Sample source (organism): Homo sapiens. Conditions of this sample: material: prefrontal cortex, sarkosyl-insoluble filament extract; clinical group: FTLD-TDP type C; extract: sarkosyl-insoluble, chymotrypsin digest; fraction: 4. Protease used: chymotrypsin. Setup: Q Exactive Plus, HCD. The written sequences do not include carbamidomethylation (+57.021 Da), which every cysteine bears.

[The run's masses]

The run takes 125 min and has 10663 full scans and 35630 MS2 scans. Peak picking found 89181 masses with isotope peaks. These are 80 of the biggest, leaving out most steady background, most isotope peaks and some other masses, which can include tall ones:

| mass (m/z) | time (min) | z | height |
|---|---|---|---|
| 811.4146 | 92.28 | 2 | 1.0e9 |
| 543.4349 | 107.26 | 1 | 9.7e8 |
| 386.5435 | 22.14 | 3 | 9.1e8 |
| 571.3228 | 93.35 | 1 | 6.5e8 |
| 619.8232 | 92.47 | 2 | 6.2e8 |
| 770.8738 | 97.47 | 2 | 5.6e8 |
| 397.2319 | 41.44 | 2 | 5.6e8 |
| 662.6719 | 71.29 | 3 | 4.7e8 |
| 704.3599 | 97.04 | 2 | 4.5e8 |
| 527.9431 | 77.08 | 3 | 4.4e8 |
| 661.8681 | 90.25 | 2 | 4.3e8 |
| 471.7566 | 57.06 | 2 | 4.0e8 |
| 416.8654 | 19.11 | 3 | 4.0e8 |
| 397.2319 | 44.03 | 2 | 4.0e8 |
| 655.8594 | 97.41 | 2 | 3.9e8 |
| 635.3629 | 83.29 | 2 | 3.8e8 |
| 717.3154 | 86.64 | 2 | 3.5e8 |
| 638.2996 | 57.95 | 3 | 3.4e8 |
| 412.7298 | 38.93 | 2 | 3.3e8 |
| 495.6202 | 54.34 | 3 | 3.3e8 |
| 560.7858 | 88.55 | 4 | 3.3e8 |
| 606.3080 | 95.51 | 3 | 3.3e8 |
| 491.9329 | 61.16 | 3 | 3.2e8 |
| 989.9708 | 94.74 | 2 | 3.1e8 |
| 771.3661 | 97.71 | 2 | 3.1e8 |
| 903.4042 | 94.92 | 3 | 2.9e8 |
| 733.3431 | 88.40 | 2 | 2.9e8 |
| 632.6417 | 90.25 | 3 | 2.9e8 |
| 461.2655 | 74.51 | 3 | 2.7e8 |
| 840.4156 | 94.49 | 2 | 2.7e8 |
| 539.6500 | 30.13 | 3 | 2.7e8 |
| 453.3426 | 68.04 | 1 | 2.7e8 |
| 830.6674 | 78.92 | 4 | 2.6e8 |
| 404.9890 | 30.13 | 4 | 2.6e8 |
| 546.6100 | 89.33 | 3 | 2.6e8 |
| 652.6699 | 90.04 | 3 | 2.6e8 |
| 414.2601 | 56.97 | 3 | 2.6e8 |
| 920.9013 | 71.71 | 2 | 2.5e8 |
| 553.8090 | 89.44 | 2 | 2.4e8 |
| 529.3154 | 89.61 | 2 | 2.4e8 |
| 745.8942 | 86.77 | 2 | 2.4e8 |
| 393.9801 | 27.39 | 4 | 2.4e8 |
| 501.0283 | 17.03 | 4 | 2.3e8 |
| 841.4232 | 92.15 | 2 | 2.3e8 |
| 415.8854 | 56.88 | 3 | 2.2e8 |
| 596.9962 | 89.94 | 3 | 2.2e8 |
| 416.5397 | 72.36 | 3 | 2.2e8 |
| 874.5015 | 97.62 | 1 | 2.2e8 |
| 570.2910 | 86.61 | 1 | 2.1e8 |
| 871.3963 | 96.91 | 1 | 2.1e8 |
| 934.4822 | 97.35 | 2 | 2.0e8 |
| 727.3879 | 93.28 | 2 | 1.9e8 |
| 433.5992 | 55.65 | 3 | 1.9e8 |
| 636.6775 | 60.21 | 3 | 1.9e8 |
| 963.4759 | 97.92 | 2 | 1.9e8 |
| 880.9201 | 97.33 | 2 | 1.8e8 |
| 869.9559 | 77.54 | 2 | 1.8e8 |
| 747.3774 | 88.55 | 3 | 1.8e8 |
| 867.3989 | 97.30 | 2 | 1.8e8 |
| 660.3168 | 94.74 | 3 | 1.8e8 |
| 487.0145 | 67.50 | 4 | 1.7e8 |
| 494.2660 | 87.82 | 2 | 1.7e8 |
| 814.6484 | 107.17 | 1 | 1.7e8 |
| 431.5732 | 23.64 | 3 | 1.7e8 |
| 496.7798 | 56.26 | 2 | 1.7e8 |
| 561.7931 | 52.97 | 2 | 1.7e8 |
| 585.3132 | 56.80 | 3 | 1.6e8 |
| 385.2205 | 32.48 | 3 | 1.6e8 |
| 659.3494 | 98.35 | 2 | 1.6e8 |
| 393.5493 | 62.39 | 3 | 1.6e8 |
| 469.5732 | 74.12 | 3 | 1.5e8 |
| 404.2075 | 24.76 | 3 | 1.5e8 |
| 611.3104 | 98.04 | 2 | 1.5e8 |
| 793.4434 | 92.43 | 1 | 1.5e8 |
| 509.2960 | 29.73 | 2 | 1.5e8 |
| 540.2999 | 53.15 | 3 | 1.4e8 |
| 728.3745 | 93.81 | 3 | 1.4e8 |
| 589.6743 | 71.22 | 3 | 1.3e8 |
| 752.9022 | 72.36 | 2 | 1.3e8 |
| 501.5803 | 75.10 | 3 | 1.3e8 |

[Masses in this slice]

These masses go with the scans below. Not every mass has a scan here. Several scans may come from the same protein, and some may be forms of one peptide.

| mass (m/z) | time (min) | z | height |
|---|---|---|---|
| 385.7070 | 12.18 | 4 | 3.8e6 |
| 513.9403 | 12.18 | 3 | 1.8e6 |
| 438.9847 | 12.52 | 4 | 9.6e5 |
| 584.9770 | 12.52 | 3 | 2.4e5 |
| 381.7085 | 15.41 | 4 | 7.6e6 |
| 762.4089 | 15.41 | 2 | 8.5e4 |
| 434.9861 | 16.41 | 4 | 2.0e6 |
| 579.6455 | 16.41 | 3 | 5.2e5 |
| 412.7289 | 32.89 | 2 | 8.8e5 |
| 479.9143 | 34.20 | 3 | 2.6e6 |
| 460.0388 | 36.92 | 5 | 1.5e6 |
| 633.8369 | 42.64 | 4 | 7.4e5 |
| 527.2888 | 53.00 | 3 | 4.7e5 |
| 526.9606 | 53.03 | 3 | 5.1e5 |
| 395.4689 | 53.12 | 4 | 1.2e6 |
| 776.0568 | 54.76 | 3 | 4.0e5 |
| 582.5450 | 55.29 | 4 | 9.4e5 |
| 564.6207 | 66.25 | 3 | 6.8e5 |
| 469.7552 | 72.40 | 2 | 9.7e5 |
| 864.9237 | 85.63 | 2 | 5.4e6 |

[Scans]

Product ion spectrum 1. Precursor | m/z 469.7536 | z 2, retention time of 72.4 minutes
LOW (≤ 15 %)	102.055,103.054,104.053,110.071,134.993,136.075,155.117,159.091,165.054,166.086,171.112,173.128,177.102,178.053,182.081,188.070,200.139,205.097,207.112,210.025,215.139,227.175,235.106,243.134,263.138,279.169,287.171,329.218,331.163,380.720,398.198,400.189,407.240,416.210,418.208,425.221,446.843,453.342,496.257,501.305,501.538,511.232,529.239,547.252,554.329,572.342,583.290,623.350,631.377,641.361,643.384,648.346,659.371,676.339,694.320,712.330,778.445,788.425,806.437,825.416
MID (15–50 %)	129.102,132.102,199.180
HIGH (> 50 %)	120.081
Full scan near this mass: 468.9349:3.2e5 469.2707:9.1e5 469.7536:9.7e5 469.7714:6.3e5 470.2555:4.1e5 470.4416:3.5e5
Shortlist:
1. LLESAKMF: 98%
From: Ceramide synthase 2 (CERS2, Q96G23)
Fragment annotation: 102.06 [imm E] | 104.05 [imm M] | 120.08 [imm F] | 166.09 [y1] | 199.18 [a2] | 227.18 [b2] | 287.17 [internal-SAK] | 416.21 [internal-ESAK] | 418.21 [internal-SAKM] | 425.22 [y3] | 496.26 [y4] | 583.29 [y5] | 694.32 [y6-H2O] | 712.33 [y6] | 825.42 [y7]

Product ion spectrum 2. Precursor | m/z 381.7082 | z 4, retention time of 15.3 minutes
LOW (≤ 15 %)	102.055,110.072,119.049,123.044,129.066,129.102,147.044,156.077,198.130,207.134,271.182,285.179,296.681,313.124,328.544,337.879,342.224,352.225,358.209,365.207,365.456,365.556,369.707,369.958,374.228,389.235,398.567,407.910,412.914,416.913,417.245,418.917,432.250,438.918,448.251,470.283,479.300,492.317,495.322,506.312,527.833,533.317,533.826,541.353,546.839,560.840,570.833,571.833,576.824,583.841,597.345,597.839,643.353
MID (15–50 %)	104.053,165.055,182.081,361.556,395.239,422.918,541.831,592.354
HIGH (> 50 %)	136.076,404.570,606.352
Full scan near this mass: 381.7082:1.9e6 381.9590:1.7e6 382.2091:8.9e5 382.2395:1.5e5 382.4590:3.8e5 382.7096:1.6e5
Shortlist:
1. RGKAGVKRSAAEMY: 99%
From: Heterogeneous nuclear ribonucleoproteins C1/C2 (HNRNPC, P07910)
Fragment annotation: 102.06 [imm E] | 104.05 [imm M] | 129.07 [internal-AG] | 136.08 [imm Y] | 182.08 [y1] | 198.13 [b4-H2O++] | 207.13 [b4++] | 285.18 [b6++] | 313.12 [y2] | 337.88 [b10+++] | 342.22 [b3] | 361.56 [b11+++] | 404.57 [b12+++] | 448.25 [b13+++] | 470.28 [b5] | 506.31 [b10++] | 533.32 [b11-NH3++] | 541.83 [b11++] | 597.35 [b12-H2O++] | 597.84 [b12-NH3++] | 606.35 [b12++]

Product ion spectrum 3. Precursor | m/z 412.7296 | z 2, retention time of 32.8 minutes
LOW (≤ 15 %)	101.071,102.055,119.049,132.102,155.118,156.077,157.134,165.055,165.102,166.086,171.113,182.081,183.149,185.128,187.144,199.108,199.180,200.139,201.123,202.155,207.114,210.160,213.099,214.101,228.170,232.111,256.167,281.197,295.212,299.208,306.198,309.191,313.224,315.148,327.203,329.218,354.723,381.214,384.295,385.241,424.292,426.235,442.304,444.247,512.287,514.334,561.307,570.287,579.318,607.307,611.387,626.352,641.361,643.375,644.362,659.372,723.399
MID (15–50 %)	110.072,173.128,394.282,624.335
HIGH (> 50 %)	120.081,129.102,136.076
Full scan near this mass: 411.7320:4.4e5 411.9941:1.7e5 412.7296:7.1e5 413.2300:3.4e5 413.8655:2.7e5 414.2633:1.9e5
Shortlist:
1. TVKISNY: 99%
From: Calcyclin-binding protein (CACYBP, Q9HB71)
Fragment annotation: 136.08 [imm Y] | 173.13 [a2] | 182.08 [y1] | 201.12 [b2] | 256.17 [b5-H2O++] | 329.22 [b3] | 424.29 [b4-H2O] | 442.30 [b4] | 607.31 [y5-NH3] | 624.34 [y5] | 626.35 [b6-NH3] | 643.38 [b6] | 723.40 [y6]

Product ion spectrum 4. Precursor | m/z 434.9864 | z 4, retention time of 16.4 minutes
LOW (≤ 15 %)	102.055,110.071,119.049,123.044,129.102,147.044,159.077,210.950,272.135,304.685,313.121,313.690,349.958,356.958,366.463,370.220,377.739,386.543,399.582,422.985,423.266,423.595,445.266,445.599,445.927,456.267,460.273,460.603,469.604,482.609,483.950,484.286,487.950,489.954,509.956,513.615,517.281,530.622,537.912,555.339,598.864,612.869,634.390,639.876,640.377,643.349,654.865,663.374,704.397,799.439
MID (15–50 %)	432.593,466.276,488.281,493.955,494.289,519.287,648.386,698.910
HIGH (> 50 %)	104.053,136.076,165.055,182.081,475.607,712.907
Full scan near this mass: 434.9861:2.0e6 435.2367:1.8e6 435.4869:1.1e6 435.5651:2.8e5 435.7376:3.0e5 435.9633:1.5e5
Compared with scan 2, the neutral mass is about 213.11 Da heavier. Recurring here: scan 2's y1 and y2. Shifted by that mass, divided by the ion's charge: that scan's b3 to 555.34 (b5 here), b4++ to 313.69 (b6++ here), b10++ to 612.87 (b12++ here), b11++ to 648.39 (b13++ here), b11+++ to 432.59 (b13+++ here).
Shortlist:
1. VNRGKAGVKRSAAEMY: 90%
From: Heterogeneous nuclear ribonucleoproteins C1/C2 (HNRNPC, P07910)
Fragment annotation: 102.06 [imm E] | 104.05 [imm M] | 136.08 [imm Y] | 159.08 [internal-SA] | 182.08 [y1] | 304.69 [b6-H2O++] | 313.12 [y2] | 313.69 [b6++] | 370.22 [b3] | 432.59 [b13+++] | 456.27 [internal-NRGK] | 475.61 [b14+++] | 519.29 [b15+++] | 555.34 [b5] | 612.87 [b12++] | 639.88 [b13-NH3++] | 640.38 [b13-NH3++ iso1] | 648.39 [b13++] | 704.40 [b14-NH3++] | 712.91 [b14++]

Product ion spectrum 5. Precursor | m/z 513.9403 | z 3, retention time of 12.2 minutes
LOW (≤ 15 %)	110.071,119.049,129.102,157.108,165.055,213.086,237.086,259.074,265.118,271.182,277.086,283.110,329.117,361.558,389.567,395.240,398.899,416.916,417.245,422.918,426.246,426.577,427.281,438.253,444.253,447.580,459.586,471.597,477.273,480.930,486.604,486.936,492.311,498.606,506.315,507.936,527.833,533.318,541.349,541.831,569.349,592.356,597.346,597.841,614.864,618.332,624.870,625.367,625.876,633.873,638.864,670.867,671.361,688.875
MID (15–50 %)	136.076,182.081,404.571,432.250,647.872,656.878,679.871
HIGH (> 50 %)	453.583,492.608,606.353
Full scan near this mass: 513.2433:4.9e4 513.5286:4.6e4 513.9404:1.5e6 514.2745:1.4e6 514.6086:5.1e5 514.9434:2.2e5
Against scan 2, the neutral mass is about 16.00 Da heavier. Recurring here: that scan's b10++, b11++, b12++ and y1. Shifted by that mass: that scan's y2 to 329.12.
Shortlist:
1. RGKAGVKRSAAEM[Oxidation]Y: 90%
From: Heterogeneous nuclear ribonucleoproteins C1/C2 (HNRNPC, P07910)
Fragment annotation: 136.08 [imm Y] | 182.08 [y1] | 265.12 [y2-CH4SO] | 329.12 [y2] | 427.28 [b8++] | 492.61 [precursor-CH4SO+++] | 506.32 [b10++] | 507.94 [precursor-H2O+++] | 533.32 [b11-NH3++] | 541.83 [b11++] | 569.35 [b6] | 597.35 [b12-H2O++] | 597.84 [b12-NH3++] | 606.35 [b12++] | 670.87 [b13-H2O++] | 671.36 [b13-NH3++] | 679.87 [b13++]

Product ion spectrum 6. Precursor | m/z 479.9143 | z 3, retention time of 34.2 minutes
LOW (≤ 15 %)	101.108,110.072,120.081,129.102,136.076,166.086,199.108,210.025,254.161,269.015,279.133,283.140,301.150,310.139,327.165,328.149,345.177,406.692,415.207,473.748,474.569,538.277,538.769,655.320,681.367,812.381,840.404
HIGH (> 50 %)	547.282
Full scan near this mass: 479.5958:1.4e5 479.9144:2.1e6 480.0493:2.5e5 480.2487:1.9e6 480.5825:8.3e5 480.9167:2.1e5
Shortlist:
1. KTDPRSMNSRVF: 90%
From: Heterogeneous nuclear ribonucleoproteins C1/C2 (HNRNPC, P07910)
Fragment annotation: 101.11 [a1] | 120.08 [imm F] | 166.09 [y1] | 254.16 [internal-PR] | 327.17 [b3-H2O] | 328.15 [b3-NH3] | 345.18 [b3] | 538.28 [y9-H2O++] | 538.77 [y9-NH3++] | 547.28 [y9++] | 655.32 [y11++] | 840.40 [y7]

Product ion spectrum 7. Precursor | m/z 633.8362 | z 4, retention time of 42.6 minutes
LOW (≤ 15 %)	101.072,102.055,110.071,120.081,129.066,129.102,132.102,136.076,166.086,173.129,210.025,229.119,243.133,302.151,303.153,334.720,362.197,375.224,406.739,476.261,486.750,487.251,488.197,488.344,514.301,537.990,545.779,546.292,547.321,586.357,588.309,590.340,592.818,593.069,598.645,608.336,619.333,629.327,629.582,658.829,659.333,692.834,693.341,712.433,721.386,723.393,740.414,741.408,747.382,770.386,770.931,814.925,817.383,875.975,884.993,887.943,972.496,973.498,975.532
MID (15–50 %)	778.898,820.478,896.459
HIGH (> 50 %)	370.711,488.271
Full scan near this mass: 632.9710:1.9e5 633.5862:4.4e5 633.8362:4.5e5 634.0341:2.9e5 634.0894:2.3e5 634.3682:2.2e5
Shortlist:
1. RLARQDPQLHPEDPERRAAIY at M+1: 90%
From: Large ribosomal subunit protein bL28m (MRPL28, Q13084)
Fragment annotation: 101.07 [imm Q] | 102.06 [imm E] | 110.07 [imm H] | 136.08 [imm Y] | 362.20 [b6-NH3++] | 370.71 [b6++] | 375.22 [y6++] | 476.26 [internal-PQLH] | 488.27 [y8++] | 545.78 [y9++] | 608.34 [b10++] | 629.33 [precursor-NH3++++] | 629.58 [precursor-NH3++++ iso1] | 658.83 [y11++] | 659.33 [y11++ iso1] | 721.39 [b12++] | 723.39 [b6-NH3] | 740.41 [b6] | 770.39 [b13-NH3++] | 778.90 [b13++] | 887.94 [y15-NH3++] | 896.46 [y15++] | 975.53 [y8]

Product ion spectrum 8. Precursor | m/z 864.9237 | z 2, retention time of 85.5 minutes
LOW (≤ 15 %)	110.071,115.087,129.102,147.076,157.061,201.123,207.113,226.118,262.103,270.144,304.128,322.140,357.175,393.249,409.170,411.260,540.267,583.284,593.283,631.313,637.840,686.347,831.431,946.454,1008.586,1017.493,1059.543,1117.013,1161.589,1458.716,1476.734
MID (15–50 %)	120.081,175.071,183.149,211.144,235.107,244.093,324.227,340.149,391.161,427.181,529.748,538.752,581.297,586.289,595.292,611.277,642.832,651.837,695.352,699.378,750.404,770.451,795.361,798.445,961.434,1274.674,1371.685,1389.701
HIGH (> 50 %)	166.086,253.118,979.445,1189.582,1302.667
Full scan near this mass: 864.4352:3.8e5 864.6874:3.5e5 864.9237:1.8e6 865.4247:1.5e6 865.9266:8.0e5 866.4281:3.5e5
Shortlist:
1. GSVTEHPSPSPLLSSSF: 99%
From: Heterogeneous nuclear ribonucleoproteins C1/C2 (HNRNPC, P07910)
Fragment annotation: 110.07 [imm H] | 120.08 [imm F] | 147.08 [internal-SS-CO] | 157.06 [internal-SS-H2O] | 166.09 [y1] | 175.07 [internal-SS] | 183.15 [internal-PL-CO] | 201.12 [internal-VT] | 211.14 [internal-PL] | 226.12 [b3-H2O] | 235.11 [y2-H2O] | 244.09 [internal-SSS-H2O] | 253.12 [y2] | 262.10 [internal-SSS] | 322.14 [y3-H2O] | 324.23 [internal-PLL] | 340.15 [y3] | 409.17 [y4-H2O] | 411.26 [internal-SPLL] | 427.18 [y4] | 529.75 [b11-H2O++] | 538.75 [b11++] | 540.27 [y5] | 583.28 [a6] | 586.29 [b12-H2O++] | 595.29 [b12++] | 611.28 [b6] | 642.83 [b13-H2O++] | 651.84 [b13++] | 686.35 [b14-H2O++] | 695.35 [b14++] | 750.40 [y7] | 795.36 [b8] | 961.43 [b10-H2O] | 979.45 [b10] | 1161.59 [a12] | 1189.58 [b12] | 1274.67 [a13] | 1302.67 [b13] | 1371.69 [b14-H2O] | 1389.70 [b14] | 1458.72 [b15-H2O] | 1476.73 [b15]

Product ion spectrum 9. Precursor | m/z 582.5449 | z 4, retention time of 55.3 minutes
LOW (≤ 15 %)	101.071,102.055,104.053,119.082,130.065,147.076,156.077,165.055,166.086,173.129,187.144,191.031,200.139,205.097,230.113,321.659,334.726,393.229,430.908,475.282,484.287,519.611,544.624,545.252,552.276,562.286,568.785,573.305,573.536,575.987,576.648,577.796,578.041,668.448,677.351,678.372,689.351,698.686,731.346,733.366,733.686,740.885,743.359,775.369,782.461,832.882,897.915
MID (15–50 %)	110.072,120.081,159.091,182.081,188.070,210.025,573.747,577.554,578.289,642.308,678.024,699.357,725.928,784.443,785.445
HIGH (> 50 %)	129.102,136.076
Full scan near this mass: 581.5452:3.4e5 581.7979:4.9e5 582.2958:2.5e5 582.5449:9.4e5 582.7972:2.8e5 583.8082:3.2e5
Shortlist:
1. KKIYEDGDDDMKRTINKAW at M+1: 90%
From: Calcyclin-binding protein (CACYBP, Q9HB71)
Fragment annotation: 102.06 [imm E] | 104.05 [imm M] | 129.10 [b2++] | 136.08 [imm Y] | 159.09 [imm W] | 205.10 [y1] | 577.80 [precursor-H2O++++] | 578.04 [precursor-NH3++++] | 578.29 [precursor-NH3++++ iso1] | 689.35 [y11++] | 733.37 [y18+++] | 775.37 [y13++] | 832.88 [y14++]

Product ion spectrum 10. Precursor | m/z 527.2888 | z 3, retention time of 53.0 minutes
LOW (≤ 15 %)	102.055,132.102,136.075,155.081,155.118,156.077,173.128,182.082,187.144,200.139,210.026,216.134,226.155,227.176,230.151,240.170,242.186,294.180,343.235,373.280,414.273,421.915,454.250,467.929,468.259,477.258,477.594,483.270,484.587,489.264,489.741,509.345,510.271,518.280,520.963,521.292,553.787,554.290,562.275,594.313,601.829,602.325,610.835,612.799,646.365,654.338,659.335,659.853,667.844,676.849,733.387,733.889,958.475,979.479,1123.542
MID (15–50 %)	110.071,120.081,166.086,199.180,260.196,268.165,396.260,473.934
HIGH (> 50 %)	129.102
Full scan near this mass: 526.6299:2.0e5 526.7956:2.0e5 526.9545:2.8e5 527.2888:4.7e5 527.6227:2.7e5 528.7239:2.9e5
Shortlist:
1. ILKTPKEDLCSKF at M+1: 99%
From: Large ribosomal subunit protein bL28m (MRPL28, Q13084)
Fragment annotation: 102.06 [imm E] | 120.08 [imm F] | 166.09 [y1] | 199.18 [a2] | 227.18 [b2] | 294.18 [y2] | 343.24 [internal-LKT] | 489.26 [y12+++] | 562.28 [y9++] | 612.80 [y10++] | 667.84 [y11-H2O++] | 676.85 [y11++] | 733.39 [y12++] | 733.89 [y12++ iso1] | 1123.54 [y9]

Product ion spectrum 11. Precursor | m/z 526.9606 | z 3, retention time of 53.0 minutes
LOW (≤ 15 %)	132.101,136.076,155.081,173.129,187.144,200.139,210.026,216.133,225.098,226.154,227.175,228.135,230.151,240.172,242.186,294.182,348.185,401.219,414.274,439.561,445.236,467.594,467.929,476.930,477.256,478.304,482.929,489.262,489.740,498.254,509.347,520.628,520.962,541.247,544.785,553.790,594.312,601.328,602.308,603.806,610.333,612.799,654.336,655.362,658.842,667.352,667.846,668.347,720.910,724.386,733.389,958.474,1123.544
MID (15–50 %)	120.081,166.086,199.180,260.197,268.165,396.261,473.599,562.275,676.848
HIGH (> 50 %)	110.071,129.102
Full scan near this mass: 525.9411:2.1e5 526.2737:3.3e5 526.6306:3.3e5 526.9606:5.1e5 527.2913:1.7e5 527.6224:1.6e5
Shortlist:
1. ILKTPKEDLCSKF: 90%
From: Large ribosomal subunit protein bL28m (MRPL28, Q13084)
Fragment annotation: 120.08 [imm F] | 166.09 [y1] | 199.18 [a2] | 227.18 [b2] | 294.18 [y2] | 489.26 [y12+++] | 541.25 [y4] | 562.28 [y9++] | 612.80 [y10++] | 667.85 [y11-H2O++] | 668.35 [y11-H2O++ iso1] | 676.85 [y11++] | 724.39 [y12-H2O++] | 733.39 [y12++] | 1123.54 [y9]

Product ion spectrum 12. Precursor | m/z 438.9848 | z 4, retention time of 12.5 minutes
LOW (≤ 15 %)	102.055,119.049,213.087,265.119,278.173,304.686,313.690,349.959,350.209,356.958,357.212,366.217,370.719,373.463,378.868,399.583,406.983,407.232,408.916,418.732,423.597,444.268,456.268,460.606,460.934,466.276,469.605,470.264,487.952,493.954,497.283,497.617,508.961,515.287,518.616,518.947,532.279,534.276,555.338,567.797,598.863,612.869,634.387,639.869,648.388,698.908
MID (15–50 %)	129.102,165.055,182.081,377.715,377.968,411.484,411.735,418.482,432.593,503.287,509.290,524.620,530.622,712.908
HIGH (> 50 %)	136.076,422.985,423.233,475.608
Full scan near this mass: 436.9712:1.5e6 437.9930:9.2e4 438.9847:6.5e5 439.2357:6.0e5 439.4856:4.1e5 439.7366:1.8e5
Against scan 4, the neutral mass is about 15.99 Da heavier. Shared peaks include scan 4's b5, b6++, b12++, b13++, b13+++, b14++, b14+++ and y1. Shifted by that mass, divided by the ion's charge: that scan's b15+++ to 524.62.
Shortlist:
1. VNRGKAGVKRSAAEM[Oxidation]Y: 90%
From: Heterogeneous nuclear ribonucleoproteins C1/C2 (HNRNPC, P07910)
Fragment annotation: 102.06 [imm E] | 136.08 [imm Y] | 182.08 [y1] | 265.12 [y2-CH4SO] | 278.17 [b5++] | 304.69 [b6-H2O++] | 313.69 [b6++] | 408.92 [b12+++] | 422.99 [precursor-CH4SO++++] | 423.23 [precursor-CH4SO++++ iso1] | 432.59 [b13+++] | 456.27 [internal-NRGK] | 475.61 [b14+++] | 524.62 [b15+++] | 555.34 [b5] | 612.87 [b12++] | 639.87 [b13-NH3++] | 648.39 [b13++] | 712.91 [b14++]

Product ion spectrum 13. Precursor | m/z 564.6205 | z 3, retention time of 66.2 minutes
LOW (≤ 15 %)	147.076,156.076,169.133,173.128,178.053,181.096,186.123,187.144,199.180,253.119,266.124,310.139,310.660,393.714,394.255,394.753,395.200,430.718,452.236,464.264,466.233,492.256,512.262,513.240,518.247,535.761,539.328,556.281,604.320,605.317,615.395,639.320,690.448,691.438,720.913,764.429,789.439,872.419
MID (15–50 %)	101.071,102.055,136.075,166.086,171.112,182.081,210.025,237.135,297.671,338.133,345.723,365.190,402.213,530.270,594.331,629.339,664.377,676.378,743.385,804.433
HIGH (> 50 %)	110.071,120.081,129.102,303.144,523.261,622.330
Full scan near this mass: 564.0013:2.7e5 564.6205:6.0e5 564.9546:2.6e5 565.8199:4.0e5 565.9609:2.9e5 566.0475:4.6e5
Shortlist:
1. TGVHQVPTENVQVHF: 99%
From: Calcyclin-binding protein (CACYBP, Q9HB71)
Fragment annotation: 101.07 [imm Q] | 102.06 [imm E] | 110.07 [imm H] | 120.08 [imm F] | 166.09 [y1] | 237.14 [internal-VH] | 266.12 [internal-HQ] | 303.14 [y2] | 365.19 [internal-VHQ] | 395.20 [b4] | 402.21 [y3] | 464.26 [internal-VHQV] | 466.23 [b9-H2O++] | 512.26 [y4-H2O] | 513.24 [y4-NH3] | 523.26 [b5] | 530.27 [y4] | 535.76 [y9++] | 594.33 [a6] | 604.32 [b6-H2O] | 622.33 [b6] | 629.34 [y5] | 743.39 [y6] | 872.42 [y7]

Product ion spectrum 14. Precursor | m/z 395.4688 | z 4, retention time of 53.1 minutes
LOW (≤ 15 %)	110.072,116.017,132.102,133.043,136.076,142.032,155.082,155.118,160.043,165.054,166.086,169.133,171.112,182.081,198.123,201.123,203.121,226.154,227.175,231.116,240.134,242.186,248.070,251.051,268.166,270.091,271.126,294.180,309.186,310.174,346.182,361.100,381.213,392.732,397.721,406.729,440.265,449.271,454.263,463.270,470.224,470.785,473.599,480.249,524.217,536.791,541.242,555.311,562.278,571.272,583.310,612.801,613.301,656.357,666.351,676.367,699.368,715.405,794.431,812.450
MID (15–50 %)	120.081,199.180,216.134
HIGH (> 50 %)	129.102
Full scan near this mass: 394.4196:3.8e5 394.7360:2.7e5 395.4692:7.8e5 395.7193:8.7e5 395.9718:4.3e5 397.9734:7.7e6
Same neutral mass as scan 11, in a different charge state and at about the same time. Recurring here: scan 11's b2, y1, y2, y4, y9++ and y10++.
Shortlist:
1. ILKTPKEDLCSKF: 99%
From: Large ribosomal subunit protein bL28m (MRPL28, Q13084)
Fragment annotation: 120.08 [imm F] | 133.04 [imm C(cam)] | 166.09 [y1] | 169.13 [b3-H2O++] | 199.18 [a2] | 227.18 [b2] | 271.13 [y4++] | 294.18 [y2] | 309.19 [b8+++] | 381.21 [y3] | 454.26 [b8-H2O++] | 463.27 [b8++] | 470.22 [internal-PKED] | 524.22 [y4-NH3] | 541.24 [y4] | 562.28 [y9++] | 583.31 [internal-PKEDL] | 612.80 [y10++] | 613.30 [y10++ iso1]

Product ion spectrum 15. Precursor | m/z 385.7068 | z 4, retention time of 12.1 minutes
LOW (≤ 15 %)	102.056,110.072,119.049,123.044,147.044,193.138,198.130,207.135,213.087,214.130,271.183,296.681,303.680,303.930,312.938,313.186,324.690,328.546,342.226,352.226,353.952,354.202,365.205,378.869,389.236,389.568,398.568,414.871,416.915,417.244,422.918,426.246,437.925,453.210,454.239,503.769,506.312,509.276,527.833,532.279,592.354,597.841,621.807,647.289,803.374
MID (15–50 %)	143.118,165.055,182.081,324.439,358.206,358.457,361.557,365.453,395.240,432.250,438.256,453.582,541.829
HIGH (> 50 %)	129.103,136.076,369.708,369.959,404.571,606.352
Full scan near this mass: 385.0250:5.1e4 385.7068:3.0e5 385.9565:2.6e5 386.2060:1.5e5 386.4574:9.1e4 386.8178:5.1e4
The same neutral mass as scan 5, at another charge and at about the same time. Shared peaks include that scan's b10++, b11++, b12++ and y1.
Shortlist:
1. RGKAGVKRSAAEM[Oxidation]Y: 99%
From: Heterogeneous nuclear ribonucleoproteins C1/C2 (HNRNPC, P07910)
Fragment annotation: 102.06 [imm E] | 136.08 [imm Y] | 182.08 [y1] | 198.13 [b4-H2O++] | 207.14 [b4++] | 214.13 [b2] | 342.23 [b3] | 361.56 [b11+++] | 369.71 [precursor-CH4SO++++] | 369.96 [precursor-CH4SO++++ iso1] | 404.57 [b12+++] | 453.58 [b13+++] | 506.31 [b10++] | 541.83 [b11++] | 597.84 [b12-NH3++] | 606.35 [b12++]

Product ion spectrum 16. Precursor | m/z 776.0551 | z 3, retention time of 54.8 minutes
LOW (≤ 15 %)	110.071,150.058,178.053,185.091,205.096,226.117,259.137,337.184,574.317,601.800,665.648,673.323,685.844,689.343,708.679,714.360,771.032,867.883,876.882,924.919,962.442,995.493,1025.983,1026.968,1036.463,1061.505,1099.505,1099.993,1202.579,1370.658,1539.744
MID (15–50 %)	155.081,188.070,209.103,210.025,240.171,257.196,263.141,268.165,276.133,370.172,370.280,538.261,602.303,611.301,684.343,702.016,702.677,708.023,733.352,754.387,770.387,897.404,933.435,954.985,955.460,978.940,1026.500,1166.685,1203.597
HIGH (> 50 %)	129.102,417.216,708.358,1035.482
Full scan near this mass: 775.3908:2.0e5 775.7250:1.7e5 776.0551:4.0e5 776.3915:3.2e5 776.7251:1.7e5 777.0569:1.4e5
Shortlist:
1. KKIYEDGDDDMKRTINKAW: 90%
From: Calcyclin-binding protein (CACYBP, Q9HB71)
Fragment annotation: 129.10 [b2++] | 205.10 [y1] | 240.17 [b2-NH3] | 257.20 [b2] | 276.13 [y2] | 370.28 [b3] | 574.32 [y9++] | 689.34 [y11++] | 733.35 [y18+++] | 770.39 [precursor-NH3+++] | 897.40 [y15++] | 978.94 [y16++] | 1026.97 [y17-NH3++] | 1035.48 [y17++] | 1099.51 [y18++]

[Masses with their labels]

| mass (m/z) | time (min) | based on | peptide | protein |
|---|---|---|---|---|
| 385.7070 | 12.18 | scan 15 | RGKAGVKRSAAEM[Oxidation]Y | HNRNPC |
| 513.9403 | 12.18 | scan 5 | RGKAGVKRSAAEM[Oxidation]Y | HNRNPC |
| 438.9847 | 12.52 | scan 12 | VNRGKAGVKRSAAEM[Oxidation]Y | HNRNPC |
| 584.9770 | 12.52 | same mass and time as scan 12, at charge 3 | VNRGKAGVKRSAAEM[Oxidation]Y | HNRNPC |
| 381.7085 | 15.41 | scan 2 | RGKAGVKRSAAEMY | HNRNPC |
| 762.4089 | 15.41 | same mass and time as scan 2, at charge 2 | RGKAGVKRSAAEMY | HNRNPC |
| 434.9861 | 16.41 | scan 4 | VNRGKAGVKRSAAEMY | HNRNPC |
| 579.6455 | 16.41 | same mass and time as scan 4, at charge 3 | VNRGKAGVKRSAAEMY | HNRNPC |
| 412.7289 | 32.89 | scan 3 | TVKISNY | CACYBP |
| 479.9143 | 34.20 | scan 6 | KTDPRSMNSRVF | HNRNPC |
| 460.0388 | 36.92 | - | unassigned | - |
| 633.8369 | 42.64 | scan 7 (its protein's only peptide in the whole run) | RLARQDPQLHPEDPERRAAIY at M+1 | MRPL28 (rests on one peptide) |
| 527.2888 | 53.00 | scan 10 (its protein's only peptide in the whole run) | ILKTPKEDLCSKF at M+1 | MRPL28 (rests on one peptide) |
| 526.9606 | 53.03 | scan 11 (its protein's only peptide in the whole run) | ILKTPKEDLCSKF | MRPL28 (rests on one peptide) |
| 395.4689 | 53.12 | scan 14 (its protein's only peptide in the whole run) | ILKTPKEDLCSKF | MRPL28 (rests on one peptide) |
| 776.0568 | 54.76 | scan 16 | KKIYEDGDDDMKRTINKAW | CACYBP |
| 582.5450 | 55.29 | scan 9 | KKIYEDGDDDMKRTINKAW at M+1 | CACYBP |
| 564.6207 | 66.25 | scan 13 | TGVHQVPTENVQVHF | CACYBP |
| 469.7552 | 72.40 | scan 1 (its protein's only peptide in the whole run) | LLESAKMF | CERS2 (rests on one peptide) |
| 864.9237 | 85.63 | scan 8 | GSVTEHPSPSPLLSSSF | HNRNPC |

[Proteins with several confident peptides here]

- Scans 2, 4, 5, 6, 8, 12 and 15: 4 peptides of Heterogeneous nuclear ribonucleoproteins C1/C2 (HNRNPC, P07910). These scans cover residues 8-19 and 90-122 of its 306 residues.
- Scans 3, 9, 13 and 16: 3 peptides of Calcyclin-binding protein (CACYBP, Q9HB71). These scans cover residues 72-78, 94-108 and 196-214 of its 228 residues.
- Scans 7, 10, 11 and 14: 2 peptides of Large ribosomal subunit protein bL28m (MRPL28, Q13084). These scans cover residues 145-157 and 168-188 of its 256 residues.